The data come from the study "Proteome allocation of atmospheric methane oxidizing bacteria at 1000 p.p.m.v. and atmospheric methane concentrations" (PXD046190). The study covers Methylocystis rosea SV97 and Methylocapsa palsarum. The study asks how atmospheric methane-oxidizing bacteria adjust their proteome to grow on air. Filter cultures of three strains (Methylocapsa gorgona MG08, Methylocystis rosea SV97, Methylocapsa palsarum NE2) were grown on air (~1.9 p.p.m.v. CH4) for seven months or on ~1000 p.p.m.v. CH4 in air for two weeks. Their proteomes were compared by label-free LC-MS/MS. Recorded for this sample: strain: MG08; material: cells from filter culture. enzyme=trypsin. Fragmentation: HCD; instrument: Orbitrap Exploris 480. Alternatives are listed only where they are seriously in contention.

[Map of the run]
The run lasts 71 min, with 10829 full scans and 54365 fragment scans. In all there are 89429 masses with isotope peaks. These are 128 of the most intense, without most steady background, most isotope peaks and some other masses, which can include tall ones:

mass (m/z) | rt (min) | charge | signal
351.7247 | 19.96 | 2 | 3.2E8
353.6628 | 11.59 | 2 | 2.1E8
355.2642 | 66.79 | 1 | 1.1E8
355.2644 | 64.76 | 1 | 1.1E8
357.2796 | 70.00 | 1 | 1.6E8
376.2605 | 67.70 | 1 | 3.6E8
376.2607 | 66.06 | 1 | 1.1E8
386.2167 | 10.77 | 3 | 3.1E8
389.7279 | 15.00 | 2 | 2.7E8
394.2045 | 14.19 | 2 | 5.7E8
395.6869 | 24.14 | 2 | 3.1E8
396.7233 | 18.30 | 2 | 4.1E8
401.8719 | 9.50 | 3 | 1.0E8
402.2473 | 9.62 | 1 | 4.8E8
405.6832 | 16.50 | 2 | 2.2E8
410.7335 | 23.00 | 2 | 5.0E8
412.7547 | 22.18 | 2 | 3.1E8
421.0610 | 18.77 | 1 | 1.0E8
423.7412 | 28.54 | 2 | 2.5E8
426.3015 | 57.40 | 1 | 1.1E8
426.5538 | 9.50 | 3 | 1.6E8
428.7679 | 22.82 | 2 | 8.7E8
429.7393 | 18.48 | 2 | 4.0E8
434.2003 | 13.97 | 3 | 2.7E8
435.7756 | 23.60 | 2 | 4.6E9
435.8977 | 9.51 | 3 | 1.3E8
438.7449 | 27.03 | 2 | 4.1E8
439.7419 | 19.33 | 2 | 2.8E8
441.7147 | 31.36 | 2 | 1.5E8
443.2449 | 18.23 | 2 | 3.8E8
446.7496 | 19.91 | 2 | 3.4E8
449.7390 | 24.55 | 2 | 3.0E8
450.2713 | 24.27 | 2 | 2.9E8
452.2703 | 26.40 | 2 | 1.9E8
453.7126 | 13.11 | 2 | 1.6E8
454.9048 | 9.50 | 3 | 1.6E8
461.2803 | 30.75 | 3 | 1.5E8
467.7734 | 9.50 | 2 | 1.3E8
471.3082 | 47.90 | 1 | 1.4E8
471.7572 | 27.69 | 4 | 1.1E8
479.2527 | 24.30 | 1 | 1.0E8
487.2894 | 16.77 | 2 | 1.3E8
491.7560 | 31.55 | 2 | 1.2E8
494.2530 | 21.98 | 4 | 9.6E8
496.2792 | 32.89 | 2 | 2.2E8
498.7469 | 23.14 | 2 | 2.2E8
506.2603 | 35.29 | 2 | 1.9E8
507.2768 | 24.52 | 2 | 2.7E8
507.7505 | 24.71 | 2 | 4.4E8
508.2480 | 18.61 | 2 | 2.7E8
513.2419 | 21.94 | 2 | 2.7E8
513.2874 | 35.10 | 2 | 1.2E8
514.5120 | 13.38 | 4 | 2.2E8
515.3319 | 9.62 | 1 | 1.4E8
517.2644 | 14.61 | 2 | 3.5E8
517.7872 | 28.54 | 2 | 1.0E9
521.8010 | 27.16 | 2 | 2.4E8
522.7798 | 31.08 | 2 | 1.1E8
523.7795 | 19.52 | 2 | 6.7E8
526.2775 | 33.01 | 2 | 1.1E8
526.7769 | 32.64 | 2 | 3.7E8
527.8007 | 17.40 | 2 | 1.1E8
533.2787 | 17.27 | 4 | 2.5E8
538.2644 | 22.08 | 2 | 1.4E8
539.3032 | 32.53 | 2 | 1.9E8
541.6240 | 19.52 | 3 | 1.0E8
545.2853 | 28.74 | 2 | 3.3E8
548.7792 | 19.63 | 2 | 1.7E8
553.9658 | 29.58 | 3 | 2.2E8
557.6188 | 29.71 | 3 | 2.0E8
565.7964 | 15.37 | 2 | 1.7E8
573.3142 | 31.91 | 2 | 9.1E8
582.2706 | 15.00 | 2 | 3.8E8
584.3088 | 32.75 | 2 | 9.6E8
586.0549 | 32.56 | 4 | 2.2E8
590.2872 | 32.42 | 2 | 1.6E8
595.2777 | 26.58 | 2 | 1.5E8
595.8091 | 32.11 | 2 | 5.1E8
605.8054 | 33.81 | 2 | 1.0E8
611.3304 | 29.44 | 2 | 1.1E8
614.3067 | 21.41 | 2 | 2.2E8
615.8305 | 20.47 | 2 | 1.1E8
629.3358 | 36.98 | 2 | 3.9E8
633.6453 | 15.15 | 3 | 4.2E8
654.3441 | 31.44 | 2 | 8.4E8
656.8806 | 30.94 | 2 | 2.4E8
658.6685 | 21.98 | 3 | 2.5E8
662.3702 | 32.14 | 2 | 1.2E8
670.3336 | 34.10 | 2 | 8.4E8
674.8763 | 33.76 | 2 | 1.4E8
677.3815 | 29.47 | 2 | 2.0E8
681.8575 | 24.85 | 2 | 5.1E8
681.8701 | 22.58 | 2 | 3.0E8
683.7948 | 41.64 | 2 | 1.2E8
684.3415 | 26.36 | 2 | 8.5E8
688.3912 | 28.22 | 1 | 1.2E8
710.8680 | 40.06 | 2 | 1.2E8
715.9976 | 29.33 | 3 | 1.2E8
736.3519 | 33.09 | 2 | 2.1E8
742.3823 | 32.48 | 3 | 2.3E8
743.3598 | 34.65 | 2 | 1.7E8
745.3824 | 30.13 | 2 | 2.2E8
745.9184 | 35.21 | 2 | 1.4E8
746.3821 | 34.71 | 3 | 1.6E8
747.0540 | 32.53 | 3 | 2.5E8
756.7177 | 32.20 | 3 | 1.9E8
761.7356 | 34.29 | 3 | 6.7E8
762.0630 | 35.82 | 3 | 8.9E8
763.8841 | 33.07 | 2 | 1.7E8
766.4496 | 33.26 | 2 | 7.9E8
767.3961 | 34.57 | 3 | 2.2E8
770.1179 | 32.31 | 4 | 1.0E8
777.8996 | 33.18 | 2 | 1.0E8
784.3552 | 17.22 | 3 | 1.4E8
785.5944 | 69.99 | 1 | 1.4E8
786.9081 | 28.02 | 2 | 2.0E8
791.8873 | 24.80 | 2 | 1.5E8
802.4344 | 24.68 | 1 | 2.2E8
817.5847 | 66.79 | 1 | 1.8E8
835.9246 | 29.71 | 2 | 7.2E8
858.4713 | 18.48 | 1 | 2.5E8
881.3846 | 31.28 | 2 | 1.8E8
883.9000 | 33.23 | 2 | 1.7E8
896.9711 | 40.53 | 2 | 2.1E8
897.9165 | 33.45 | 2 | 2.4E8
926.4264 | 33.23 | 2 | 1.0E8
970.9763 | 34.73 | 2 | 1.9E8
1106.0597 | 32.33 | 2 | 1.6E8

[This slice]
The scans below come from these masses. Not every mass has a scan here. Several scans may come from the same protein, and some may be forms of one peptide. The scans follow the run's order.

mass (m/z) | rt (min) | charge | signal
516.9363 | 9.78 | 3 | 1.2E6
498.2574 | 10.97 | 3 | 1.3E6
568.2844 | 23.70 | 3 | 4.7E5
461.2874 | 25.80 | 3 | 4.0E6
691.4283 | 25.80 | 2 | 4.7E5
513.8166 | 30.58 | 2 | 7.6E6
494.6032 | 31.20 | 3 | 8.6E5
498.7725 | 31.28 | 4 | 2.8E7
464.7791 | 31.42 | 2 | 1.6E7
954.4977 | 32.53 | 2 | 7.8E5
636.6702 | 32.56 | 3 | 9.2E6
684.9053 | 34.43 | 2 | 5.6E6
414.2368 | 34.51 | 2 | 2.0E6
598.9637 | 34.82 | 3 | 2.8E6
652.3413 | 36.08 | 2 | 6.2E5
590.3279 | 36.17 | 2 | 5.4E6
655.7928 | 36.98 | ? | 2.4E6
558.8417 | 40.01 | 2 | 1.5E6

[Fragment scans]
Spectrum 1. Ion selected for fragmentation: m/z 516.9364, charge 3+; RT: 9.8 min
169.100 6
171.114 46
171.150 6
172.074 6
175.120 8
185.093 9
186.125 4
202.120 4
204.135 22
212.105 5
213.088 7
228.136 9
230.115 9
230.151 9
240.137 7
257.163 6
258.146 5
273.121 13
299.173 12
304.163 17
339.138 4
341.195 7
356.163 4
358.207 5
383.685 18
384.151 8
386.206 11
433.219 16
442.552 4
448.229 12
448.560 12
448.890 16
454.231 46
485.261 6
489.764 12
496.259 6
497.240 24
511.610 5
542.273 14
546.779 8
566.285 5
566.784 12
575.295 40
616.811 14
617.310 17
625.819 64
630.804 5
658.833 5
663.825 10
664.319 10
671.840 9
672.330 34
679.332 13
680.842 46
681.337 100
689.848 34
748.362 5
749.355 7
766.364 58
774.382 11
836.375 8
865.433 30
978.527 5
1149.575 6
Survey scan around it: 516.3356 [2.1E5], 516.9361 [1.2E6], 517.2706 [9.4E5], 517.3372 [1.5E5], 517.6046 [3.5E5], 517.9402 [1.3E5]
Putative IDs:
1. AVQTGNLVSHSNHK(cam) (toss-up)
2. AVQTGNLVSHSNH(cam)K (long shot)
The doubt is over which residue is modified.
Peak labels, taking the likeliest candidate: b2 at 171.114, int GN at 172.074, y1-H2O at 186.125, int QT-CO at 202.120, y1 at 204.135, int QT-H2O at 212.105, int VQ at 228.136, int QT at 230.115, int TGN at 273.121, b3 at 299.173, y2 at 341.195, y6(2+) at 383.685, int VQTG at 386.206, y7(2+) at 433.219, y8(2+) at 489.764, y4 at 542.273, y9(2+) at 546.779, y10-H2O(2+) at 566.285, y10-NH3(2+) at 566.784, y10(2+) at 575.295, y11-H2O(2+) at 616.811, y11-NH3(2+) at 617.310, y11(2+) at 625.819, y5 at 679.332, y12-H2O(2+) at 680.842, y12-NH3(2+) at 681.337, y12(2+) at 689.848, y6 at 766.364, y7 at 865.433, y10 at 1149.575

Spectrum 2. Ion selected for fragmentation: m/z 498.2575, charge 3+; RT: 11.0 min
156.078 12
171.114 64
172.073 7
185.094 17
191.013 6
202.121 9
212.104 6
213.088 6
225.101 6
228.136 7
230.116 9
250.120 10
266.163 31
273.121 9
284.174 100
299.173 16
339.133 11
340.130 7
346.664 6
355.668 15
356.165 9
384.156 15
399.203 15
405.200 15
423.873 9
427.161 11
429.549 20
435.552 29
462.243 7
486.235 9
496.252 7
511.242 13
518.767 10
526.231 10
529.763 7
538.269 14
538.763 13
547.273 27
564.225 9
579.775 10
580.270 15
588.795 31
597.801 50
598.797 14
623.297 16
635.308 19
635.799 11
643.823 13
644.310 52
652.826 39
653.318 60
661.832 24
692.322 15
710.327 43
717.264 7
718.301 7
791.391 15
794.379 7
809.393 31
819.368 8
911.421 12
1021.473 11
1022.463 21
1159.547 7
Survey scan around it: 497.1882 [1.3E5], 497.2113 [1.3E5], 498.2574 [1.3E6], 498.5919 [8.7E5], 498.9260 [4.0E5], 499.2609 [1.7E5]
Putative IDs:
1. AVQTGNLVSHSN(deam)HK (near certain)
Peak labels: b2 at 171.114, int GN at 172.073, int QT-CO at 202.121, int QT-H2O at 212.104, int SH at 225.101, int VQ at 228.136, int QT at 230.116, y2-H2O at 266.163, int TGN at 273.121, y2 at 284.174, b3 at 299.173, int HSN(deam) at 340.130, y6-H2O(2+) at 346.664, y6(2+) at 355.668, y3 at 399.203, y7(2+) at 405.200, int SHSN(deam) at 427.161, y4 at 486.235, y9(2+) at 518.767, y10-H2O(2+) at 538.269, y10-NH3(2+) at 538.763, y10(2+) at 547.273, y11-H2O(2+) at 588.795, y11(2+) at 597.801, y5 at 623.297, y12-H2O(2+) at 652.826, y12-NH3(2+) at 653.318, y12(2+) at 661.832, y6-H2O at 692.322, y6 at 710.327, y7-H2O at 791.391, y7 at 809.393

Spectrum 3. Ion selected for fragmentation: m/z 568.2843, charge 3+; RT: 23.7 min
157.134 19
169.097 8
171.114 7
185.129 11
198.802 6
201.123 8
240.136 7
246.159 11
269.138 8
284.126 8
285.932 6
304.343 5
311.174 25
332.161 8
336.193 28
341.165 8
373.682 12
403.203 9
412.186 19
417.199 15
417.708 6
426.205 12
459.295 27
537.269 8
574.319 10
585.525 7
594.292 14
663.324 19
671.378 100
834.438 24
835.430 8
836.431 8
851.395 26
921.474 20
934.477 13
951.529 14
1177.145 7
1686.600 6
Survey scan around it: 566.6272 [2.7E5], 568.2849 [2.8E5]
Putative IDs: no peptide assigned

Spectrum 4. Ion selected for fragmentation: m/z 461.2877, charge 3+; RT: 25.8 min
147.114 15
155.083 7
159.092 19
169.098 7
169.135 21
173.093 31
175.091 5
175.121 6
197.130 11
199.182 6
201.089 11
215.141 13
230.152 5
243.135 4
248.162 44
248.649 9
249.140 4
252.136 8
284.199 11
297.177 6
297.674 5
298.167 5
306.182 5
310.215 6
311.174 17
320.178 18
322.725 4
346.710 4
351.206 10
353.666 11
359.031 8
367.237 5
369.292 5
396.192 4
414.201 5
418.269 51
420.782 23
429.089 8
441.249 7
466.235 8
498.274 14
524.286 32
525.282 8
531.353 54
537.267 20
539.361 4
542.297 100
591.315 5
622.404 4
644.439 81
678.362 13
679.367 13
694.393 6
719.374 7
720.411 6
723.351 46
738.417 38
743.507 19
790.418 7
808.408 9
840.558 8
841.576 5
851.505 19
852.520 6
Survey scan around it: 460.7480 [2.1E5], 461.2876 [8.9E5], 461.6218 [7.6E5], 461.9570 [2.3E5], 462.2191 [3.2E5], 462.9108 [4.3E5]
Putative IDs:
1. KPASGTPVLLGITK (near certain)
Peak labels: y1 at 147.114, int PA at 169.098, int PV-CO at 169.135, int PV at 197.130, int IT at 215.141, y2-H2O at 230.152, y2 at 248.162, int LLG at 284.199, int PVL at 310.215, b7-H2O(2+) at 311.174, b7(2+) at 320.178, y6(2+) at 322.725, int PASGT at 414.201, y4 at 418.269, y8(2+) at 420.782, b5 at 441.249, b6-H2O at 524.286, y5 at 531.353, b6 at 542.297, y6 at 644.439, b8-H2O at 720.411, b8 at 738.417, y7 at 743.507, y8 at 840.558, b9 at 851.505

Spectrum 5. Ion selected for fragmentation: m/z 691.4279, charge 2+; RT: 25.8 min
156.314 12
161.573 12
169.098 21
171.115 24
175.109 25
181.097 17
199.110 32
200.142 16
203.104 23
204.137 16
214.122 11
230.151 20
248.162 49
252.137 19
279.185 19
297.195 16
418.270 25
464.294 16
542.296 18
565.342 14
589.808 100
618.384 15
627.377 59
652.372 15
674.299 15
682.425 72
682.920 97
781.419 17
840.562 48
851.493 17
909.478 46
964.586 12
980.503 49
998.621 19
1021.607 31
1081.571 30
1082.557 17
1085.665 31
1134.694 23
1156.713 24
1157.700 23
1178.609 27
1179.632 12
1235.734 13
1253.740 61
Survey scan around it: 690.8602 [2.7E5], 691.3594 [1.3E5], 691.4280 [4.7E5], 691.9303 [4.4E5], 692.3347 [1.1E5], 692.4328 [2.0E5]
The same neutral mass as scan 4, in a different charge state and at about the same time. Shared peaks include scan 4's b6, b9, y2, y4 and y8.
Putative IDs:
1. KPASGTPVLLGITK (near certain)
Peak labels: int PA at 169.098, int LG at 171.115, int TP-H2O at 181.097, int TP at 199.110, y2-H2O at 230.151, y2 at 248.162, b3-H2O at 279.185, b3 at 297.195, y4 at 418.270, b6 at 542.296, b13(2+) at 618.384, y13(2+) at 627.377, precursor-H2O(2+) at 682.425, precursor-NH3(2+) at 682.920, y8 at 840.562, b9 at 851.493, b10 at 964.586, y10 at 998.621, b11 at 1021.607, y11 at 1085.665, b12 at 1134.694, y12 at 1156.713, b13 at 1235.734, y13 at 1253.740

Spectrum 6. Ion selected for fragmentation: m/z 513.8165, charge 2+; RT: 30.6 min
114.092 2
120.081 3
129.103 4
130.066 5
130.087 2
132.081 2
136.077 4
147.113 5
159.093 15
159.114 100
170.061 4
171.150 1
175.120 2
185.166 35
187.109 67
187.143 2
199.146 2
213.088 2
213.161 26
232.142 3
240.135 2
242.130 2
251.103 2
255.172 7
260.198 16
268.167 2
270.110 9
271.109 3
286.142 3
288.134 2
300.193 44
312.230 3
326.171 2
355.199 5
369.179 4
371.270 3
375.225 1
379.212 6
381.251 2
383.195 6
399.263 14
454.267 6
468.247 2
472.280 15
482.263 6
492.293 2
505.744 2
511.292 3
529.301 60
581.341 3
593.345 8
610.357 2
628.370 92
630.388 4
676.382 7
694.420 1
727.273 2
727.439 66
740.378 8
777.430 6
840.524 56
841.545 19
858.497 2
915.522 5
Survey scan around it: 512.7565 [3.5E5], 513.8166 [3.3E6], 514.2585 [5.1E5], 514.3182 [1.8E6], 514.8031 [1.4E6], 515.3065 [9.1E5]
Putative IDs:
1. SVIVVGPDLK (near certain)
Peak labels: y1-H2O at 129.103, y1-NH3 at 130.087, y1 at 147.113, a2 at 159.114, int VV-CO at 171.150, int VI-CO at 185.166, b2 at 187.109, int VV at 199.146, int PD at 213.088, int VI at 213.161, y2 at 260.198, int GPD at 270.110, b3 at 300.193, int VIV at 312.230, int PDL at 326.171, int VGPD at 369.179, a4 at 371.270, y3 at 375.225, b4-H2O at 381.251, int GPDL at 383.195, b4 at 399.263, y4-H2O at 454.267, y4 at 472.280, y5-H2O at 511.292, y5 at 529.301, y6-H2O at 610.357, y6 at 628.370, y7 at 727.439, y8 at 840.524

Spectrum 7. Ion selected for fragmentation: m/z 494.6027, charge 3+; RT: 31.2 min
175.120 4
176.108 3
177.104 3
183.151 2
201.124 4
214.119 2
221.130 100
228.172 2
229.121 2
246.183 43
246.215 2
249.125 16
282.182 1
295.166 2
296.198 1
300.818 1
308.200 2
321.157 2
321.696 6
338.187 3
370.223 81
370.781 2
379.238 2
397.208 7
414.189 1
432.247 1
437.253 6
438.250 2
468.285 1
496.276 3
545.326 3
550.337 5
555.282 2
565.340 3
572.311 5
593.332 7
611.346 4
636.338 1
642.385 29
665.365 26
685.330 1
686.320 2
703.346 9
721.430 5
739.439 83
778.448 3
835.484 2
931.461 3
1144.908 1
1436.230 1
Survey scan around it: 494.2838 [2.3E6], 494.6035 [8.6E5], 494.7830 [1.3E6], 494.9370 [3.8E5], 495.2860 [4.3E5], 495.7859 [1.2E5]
Putative IDs:
1. KEISNMIDIVYR selected as M+1 (very likely)
Peak labels: y1 at 175.120, y2-NH3 at 321.157, y2 at 338.187, y3 at 437.253, y4 at 550.337, b5-NH3 at 555.282, b5 at 572.311, y5 at 665.365, b6-H2O at 685.330, b6-NH3 at 686.320, b6 at 703.346, y6 at 778.448, b8 at 931.461

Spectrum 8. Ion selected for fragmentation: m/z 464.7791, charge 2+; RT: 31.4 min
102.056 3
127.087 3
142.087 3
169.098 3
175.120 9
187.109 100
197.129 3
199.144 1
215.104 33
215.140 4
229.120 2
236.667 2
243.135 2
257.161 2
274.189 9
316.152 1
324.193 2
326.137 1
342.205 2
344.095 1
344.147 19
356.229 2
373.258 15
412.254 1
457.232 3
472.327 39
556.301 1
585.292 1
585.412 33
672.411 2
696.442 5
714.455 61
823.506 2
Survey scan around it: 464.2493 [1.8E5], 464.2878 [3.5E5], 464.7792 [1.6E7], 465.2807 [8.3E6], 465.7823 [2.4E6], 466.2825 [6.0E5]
Putative IDs:
1. DVELVVVR (near certain)
Peak labels: immonium E at 102.056, y1 at 175.120, a2 at 187.109, int VV at 199.144, b2 at 215.104, int EL-CO at 215.140, int VE at 229.120, y4(2+) at 236.667, int EL at 243.135, y2-NH3 at 257.161, y2 at 274.189, a3 at 316.152, int VEL-H2O at 324.193, b3-H2O at 326.137, int VEL at 342.205, b3 at 344.147, y3-NH3 at 356.229, y3 at 373.258, b4 at 457.232, y4 at 472.327, b5 at 556.301, y5 at 585.412, y6-H2O at 696.442, y6 at 714.455

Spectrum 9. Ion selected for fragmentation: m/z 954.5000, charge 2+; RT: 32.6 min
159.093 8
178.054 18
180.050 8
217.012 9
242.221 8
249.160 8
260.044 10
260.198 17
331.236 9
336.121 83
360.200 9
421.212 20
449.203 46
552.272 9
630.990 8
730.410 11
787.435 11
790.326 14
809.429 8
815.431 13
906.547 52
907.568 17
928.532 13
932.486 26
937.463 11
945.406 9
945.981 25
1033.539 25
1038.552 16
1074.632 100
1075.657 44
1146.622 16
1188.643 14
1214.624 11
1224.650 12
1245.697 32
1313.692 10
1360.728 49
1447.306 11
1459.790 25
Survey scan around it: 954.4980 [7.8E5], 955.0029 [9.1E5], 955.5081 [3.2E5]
Putative IDs:
1. GDYIVDGNPAPHDILAIK (very likely)
Peak labels: y2 at 260.198, y3 at 331.236, b3 at 336.121, a4 at 421.212, b4 at 449.203, y14(2+) at 730.410, y8 at 906.547, precursor-NH3(2+) at 945.981, y10 at 1074.632, y12 at 1245.697, y13 at 1360.728, y14 at 1459.790

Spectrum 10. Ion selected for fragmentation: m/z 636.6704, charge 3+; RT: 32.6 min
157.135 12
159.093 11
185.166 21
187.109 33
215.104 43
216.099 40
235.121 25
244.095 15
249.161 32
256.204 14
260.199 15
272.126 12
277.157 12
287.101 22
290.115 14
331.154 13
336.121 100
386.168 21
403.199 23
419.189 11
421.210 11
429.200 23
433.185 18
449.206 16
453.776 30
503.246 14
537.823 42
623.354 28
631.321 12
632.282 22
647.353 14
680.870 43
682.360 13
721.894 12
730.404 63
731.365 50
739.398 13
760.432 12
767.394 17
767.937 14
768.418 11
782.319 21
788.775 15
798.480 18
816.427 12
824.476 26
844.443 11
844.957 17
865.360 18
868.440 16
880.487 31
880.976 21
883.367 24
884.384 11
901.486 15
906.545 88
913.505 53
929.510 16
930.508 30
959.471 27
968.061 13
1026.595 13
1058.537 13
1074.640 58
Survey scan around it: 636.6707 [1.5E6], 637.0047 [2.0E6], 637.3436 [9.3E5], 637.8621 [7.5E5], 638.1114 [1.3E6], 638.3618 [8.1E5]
Same neutral mass as scan 9, in a different charge state and at about the same time. Recurring here: scan 9's b3, b4, y2, y8, y10 and y14(2+).
Putative IDs:
1. GDYIVDGNPAPHDILAIK (very likely)
Peak labels: y2 at 260.199, int VDG at 272.126, int DGN at 287.101, b3 at 336.121, int VDGN at 386.168, a4 at 421.210, b4 at 449.206, y8(2+) at 453.776, y10(2+) at 537.823, y12(2+) at 623.354, int PAPHDI at 631.321, int PHDILA at 647.353, y13(2+) at 680.870, y14-NH3(2+) at 721.894, y14(2+) at 730.404, y8 at 906.545, y10 at 1074.640

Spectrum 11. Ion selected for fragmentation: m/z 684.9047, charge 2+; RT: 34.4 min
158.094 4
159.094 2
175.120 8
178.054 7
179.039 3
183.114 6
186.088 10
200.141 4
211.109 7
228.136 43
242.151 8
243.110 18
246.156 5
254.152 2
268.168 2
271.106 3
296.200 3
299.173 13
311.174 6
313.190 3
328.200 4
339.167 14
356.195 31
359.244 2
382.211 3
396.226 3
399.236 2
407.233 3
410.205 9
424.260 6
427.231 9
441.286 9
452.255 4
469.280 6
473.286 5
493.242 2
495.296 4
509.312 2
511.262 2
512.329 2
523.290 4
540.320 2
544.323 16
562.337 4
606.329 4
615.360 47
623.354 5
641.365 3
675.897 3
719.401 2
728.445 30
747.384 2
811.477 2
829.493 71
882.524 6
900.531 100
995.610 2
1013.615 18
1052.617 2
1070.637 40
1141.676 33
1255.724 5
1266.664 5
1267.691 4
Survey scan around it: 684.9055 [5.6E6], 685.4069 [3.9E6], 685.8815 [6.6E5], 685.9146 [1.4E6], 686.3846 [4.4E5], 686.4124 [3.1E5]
Putative IDs:
1. INAGAIQE(cam)VKIR (toss-up)
2. INAAGIQEVK(cam)IR (long shot)
3. INAAGIQE(cam)VKIR (long shot)
Peak labels, taking the likeliest candidate: y1-NH3 at 158.094, y1 at 175.120, int NA at 186.088, a2 at 200.141, b2-NH3 at 211.109, b2 at 228.136, int IQ at 242.151, int NAG at 243.110, b3 at 299.173, int AIQ at 313.190, a4 at 328.200, b4-NH3 at 339.167, b4 at 356.195, a5 at 399.236, b5-NH3 at 410.205, b5 at 427.231, b6-NH3 at 523.290, b6 at 540.320, y10-H2O(2+) at 562.337, precursor-H2O(2+) at 675.897, y6-H2O at 811.477, y6 at 829.493, y8-H2O at 995.610, y8 at 1013.615, y9 at 1070.637, y10 at 1141.676, y11 at 1255.724

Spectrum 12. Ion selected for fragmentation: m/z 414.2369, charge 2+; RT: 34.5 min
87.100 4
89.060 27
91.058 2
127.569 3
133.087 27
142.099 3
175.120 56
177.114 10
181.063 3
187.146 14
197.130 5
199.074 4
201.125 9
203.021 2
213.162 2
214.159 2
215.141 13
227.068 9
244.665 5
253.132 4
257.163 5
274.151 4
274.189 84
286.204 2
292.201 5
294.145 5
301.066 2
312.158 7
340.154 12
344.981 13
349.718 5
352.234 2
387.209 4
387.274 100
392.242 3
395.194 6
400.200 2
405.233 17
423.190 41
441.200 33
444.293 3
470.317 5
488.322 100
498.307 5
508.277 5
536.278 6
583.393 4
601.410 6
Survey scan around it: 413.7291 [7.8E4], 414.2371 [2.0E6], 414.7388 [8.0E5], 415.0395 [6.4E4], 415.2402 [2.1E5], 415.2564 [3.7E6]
Putative IDs:
1. (pyro)-QDLTLVR (near certain)
Peak labels: y1 at 175.120, int LT-CO at 187.146, int LT-H2O at 197.130, a2 at 199.074, int LV at 213.162, int LT at 215.141, b2 at 227.068, y4(2+) at 244.665, y2-NH3 at 257.163, y2 at 274.189, y5-H2O(2+) at 292.201, a3 at 312.158, b3 at 340.154, y6-H2O(2+) at 349.718, y3 at 387.274, precursor-H2O(2+) at 405.233, b4-H2O at 423.190, b4 at 441.200, y4 at 488.322, b5-H2O at 536.278, y5-H2O at 583.393, y5 at 601.410

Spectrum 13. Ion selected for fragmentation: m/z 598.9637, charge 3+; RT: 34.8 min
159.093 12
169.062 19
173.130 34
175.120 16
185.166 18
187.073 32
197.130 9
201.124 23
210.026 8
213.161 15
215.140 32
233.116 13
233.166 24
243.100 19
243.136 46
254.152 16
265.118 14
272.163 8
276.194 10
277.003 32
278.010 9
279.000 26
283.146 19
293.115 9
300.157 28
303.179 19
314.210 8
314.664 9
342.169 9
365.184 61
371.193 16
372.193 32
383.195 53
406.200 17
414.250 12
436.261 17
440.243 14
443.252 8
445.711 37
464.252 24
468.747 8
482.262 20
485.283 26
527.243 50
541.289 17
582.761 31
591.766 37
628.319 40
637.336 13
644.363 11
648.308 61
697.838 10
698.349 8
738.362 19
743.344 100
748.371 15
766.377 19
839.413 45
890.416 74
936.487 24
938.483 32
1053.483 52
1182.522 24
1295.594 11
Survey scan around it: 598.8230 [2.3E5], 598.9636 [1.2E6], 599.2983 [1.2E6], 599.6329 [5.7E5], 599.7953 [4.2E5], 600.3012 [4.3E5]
Putative IDs:
1. EGLTVLEYFN(deam)STHGAR (near certain)
Peak labels: b2-H2O at 169.062, int TV-CO at 173.130, y1 at 175.120, int VL-CO at 185.166, b2 at 187.073, int LT-H2O at 197.130, int TV at 201.124, int VL at 213.161, int LT at 215.140, int LE at 243.136, int EY-CO at 265.118, a3 at 272.163, int EY at 293.115, b3 at 300.157, y3 at 303.179, int LTV at 314.210, y6(2+) at 314.664, b4-H2O at 383.195, int LEY at 406.200, y4 at 440.243, int TVLE at 443.252, y8(2+) at 445.711, b5-H2O at 482.262, y9(2+) at 527.243, y5 at 541.289, y10-H2O(2+) at 582.761, y10(2+) at 591.766, y6 at 628.319, y11(2+) at 648.308, y12(2+) at 697.838, y7 at 743.344, y13(2+) at 748.371, y8 at 890.416, y9 at 1053.483, y10 at 1182.522

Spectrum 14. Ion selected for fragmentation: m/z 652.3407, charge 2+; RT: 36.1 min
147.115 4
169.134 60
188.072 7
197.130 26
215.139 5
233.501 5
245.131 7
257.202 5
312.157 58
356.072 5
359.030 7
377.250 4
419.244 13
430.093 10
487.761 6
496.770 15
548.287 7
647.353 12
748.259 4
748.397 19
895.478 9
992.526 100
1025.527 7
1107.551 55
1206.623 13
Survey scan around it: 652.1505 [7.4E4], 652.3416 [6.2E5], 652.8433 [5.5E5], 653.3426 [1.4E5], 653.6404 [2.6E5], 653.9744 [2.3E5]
Putative IDs:
1. PVDPFTVEFPR (near certain)
Peak labels: a2 at 169.134, b2 at 197.130, int PF at 245.131, b3 at 312.157, y3 at 419.244, y8-H2O(2+) at 487.761, y8(2+) at 496.770, y4 at 548.287, y5 at 647.353, y6 at 748.397, y7 at 895.478, y8 at 992.526, y9 at 1107.551, y10 at 1206.623

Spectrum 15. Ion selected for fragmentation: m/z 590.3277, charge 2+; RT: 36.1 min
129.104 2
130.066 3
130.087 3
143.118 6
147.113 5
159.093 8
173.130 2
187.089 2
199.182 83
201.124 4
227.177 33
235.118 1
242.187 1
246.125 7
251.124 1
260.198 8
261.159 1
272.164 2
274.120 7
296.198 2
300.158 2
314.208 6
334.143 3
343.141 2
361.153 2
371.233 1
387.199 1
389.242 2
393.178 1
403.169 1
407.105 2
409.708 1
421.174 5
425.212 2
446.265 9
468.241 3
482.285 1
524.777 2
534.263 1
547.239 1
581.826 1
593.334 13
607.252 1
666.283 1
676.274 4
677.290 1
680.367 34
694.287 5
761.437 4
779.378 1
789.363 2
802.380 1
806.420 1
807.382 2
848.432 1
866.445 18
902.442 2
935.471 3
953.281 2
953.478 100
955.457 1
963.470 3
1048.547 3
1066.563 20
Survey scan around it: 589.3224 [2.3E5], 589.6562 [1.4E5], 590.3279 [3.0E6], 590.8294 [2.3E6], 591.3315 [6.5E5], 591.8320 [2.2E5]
Putative IDs:
1. ILSWSFGEIK (near certain)
Peak labels: y1-H2O at 129.104, y1-NH3 at 130.087, y1 at 147.113, immonium W at 159.093, int LS-CO at 173.130, a2 at 199.182, int LS at 201.124, b2 at 227.177, y2-H2O at 242.187, int SW-CO at 246.125, y2 at 260.198, int SW at 274.120, b3-H2O at 296.198, int GEI at 300.158, b3 at 314.208, int FGE at 334.143, int SWS-H2O at 343.141, int SWS at 361.153, y3-H2O at 371.233, y3 at 389.242, int SFGE at 421.174, y7-NH3(2+) at 425.212, y4 at 446.265, y8-H2O(2+) at 468.241, y9-H2O(2+) at 524.777, y5 at 593.334, y6 at 680.367, y7-H2O at 848.432, y7 at 866.445, b8-H2O at 902.442, y8-H2O at 935.471, y8 at 953.478, y9-H2O at 1048.547, y9 at 1066.563

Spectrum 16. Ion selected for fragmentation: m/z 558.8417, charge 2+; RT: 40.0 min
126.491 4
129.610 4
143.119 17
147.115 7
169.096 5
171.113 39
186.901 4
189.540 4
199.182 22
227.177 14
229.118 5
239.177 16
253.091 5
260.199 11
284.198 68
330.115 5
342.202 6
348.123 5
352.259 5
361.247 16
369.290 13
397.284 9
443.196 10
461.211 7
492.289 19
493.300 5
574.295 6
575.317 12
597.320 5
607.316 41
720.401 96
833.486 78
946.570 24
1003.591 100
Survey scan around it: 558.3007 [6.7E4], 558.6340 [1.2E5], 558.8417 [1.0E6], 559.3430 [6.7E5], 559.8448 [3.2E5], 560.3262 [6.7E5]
Putative IDs:
1. IGLLLDMTLK (near certain)
Peak labels: a2 at 143.119, y1 at 147.115, b2 at 171.113, int LL-CO at 199.182, int LL at 227.177, int LD at 229.118, y2 at 260.199, b3 at 284.198, int DMT-H2O at 330.115, int LLD at 342.202, int DMT at 348.123, y3 at 361.247, a4 at 369.290, b4 at 397.284, int LDMT at 461.211, y4 at 492.289, y9-H2O(2+) at 493.300, y5 at 607.316, y6 at 720.401, y7 at 833.486, y8 at 946.570, y9 at 1003.591

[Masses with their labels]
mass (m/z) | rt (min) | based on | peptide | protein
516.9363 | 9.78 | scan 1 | AVQTGNLVSHSNHK(cam) (only a guess) | rpmB, if the peptide is right
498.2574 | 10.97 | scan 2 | AVQTGNLVSHSN(deam)HK | rpmB
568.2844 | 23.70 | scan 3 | unassigned | -
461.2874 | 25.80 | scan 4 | KPASGTPVLLGITK | rpoC
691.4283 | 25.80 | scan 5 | KPASGTPVLLGITK | rpoC
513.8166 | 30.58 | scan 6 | SVIVVGPDLK | rpoC
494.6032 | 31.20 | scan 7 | KEISNMIDIVYR selected as M+1 | rpoC
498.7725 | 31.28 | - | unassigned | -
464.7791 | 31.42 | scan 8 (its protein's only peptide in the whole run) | DVELVVVR | Probable periplasmic serine endoprotease DegP-like (A0ABX6EM27) (rests on one peptide)
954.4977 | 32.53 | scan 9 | GDYIVDGNPAPHDILAIK | rpoC
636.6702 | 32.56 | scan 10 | GDYIVDGNPAPHDILAIK | rpoC
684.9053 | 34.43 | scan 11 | INAGAIQE(cam)VKIR (only a guess) | -
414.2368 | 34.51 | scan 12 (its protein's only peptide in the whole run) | (pyro)-QDLTLVR | rplU (rests on one peptide)
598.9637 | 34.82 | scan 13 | EGLTVLEYFN(deam)STHGAR | rpoC
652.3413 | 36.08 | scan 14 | PVDPFTVEFPR | histidine kinase (A0A1I3YAA5)
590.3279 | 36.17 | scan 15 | ILSWSFGEIK | rpoC
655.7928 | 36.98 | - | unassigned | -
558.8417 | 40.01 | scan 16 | IGLLLDMTLK | rpoC

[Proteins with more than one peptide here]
- Scans 4, 5, 6, 7, 9, 10, 13, 15 and 16: 7 peptides of DNA-directed RNA polymerase subunit beta' (rpoC, A0A1I3WW11). These scans cover residues 31-40, 125-134, 355-364, 599-610, 761-776, 1200-1217 and 1291-1304 of its 1396 residues.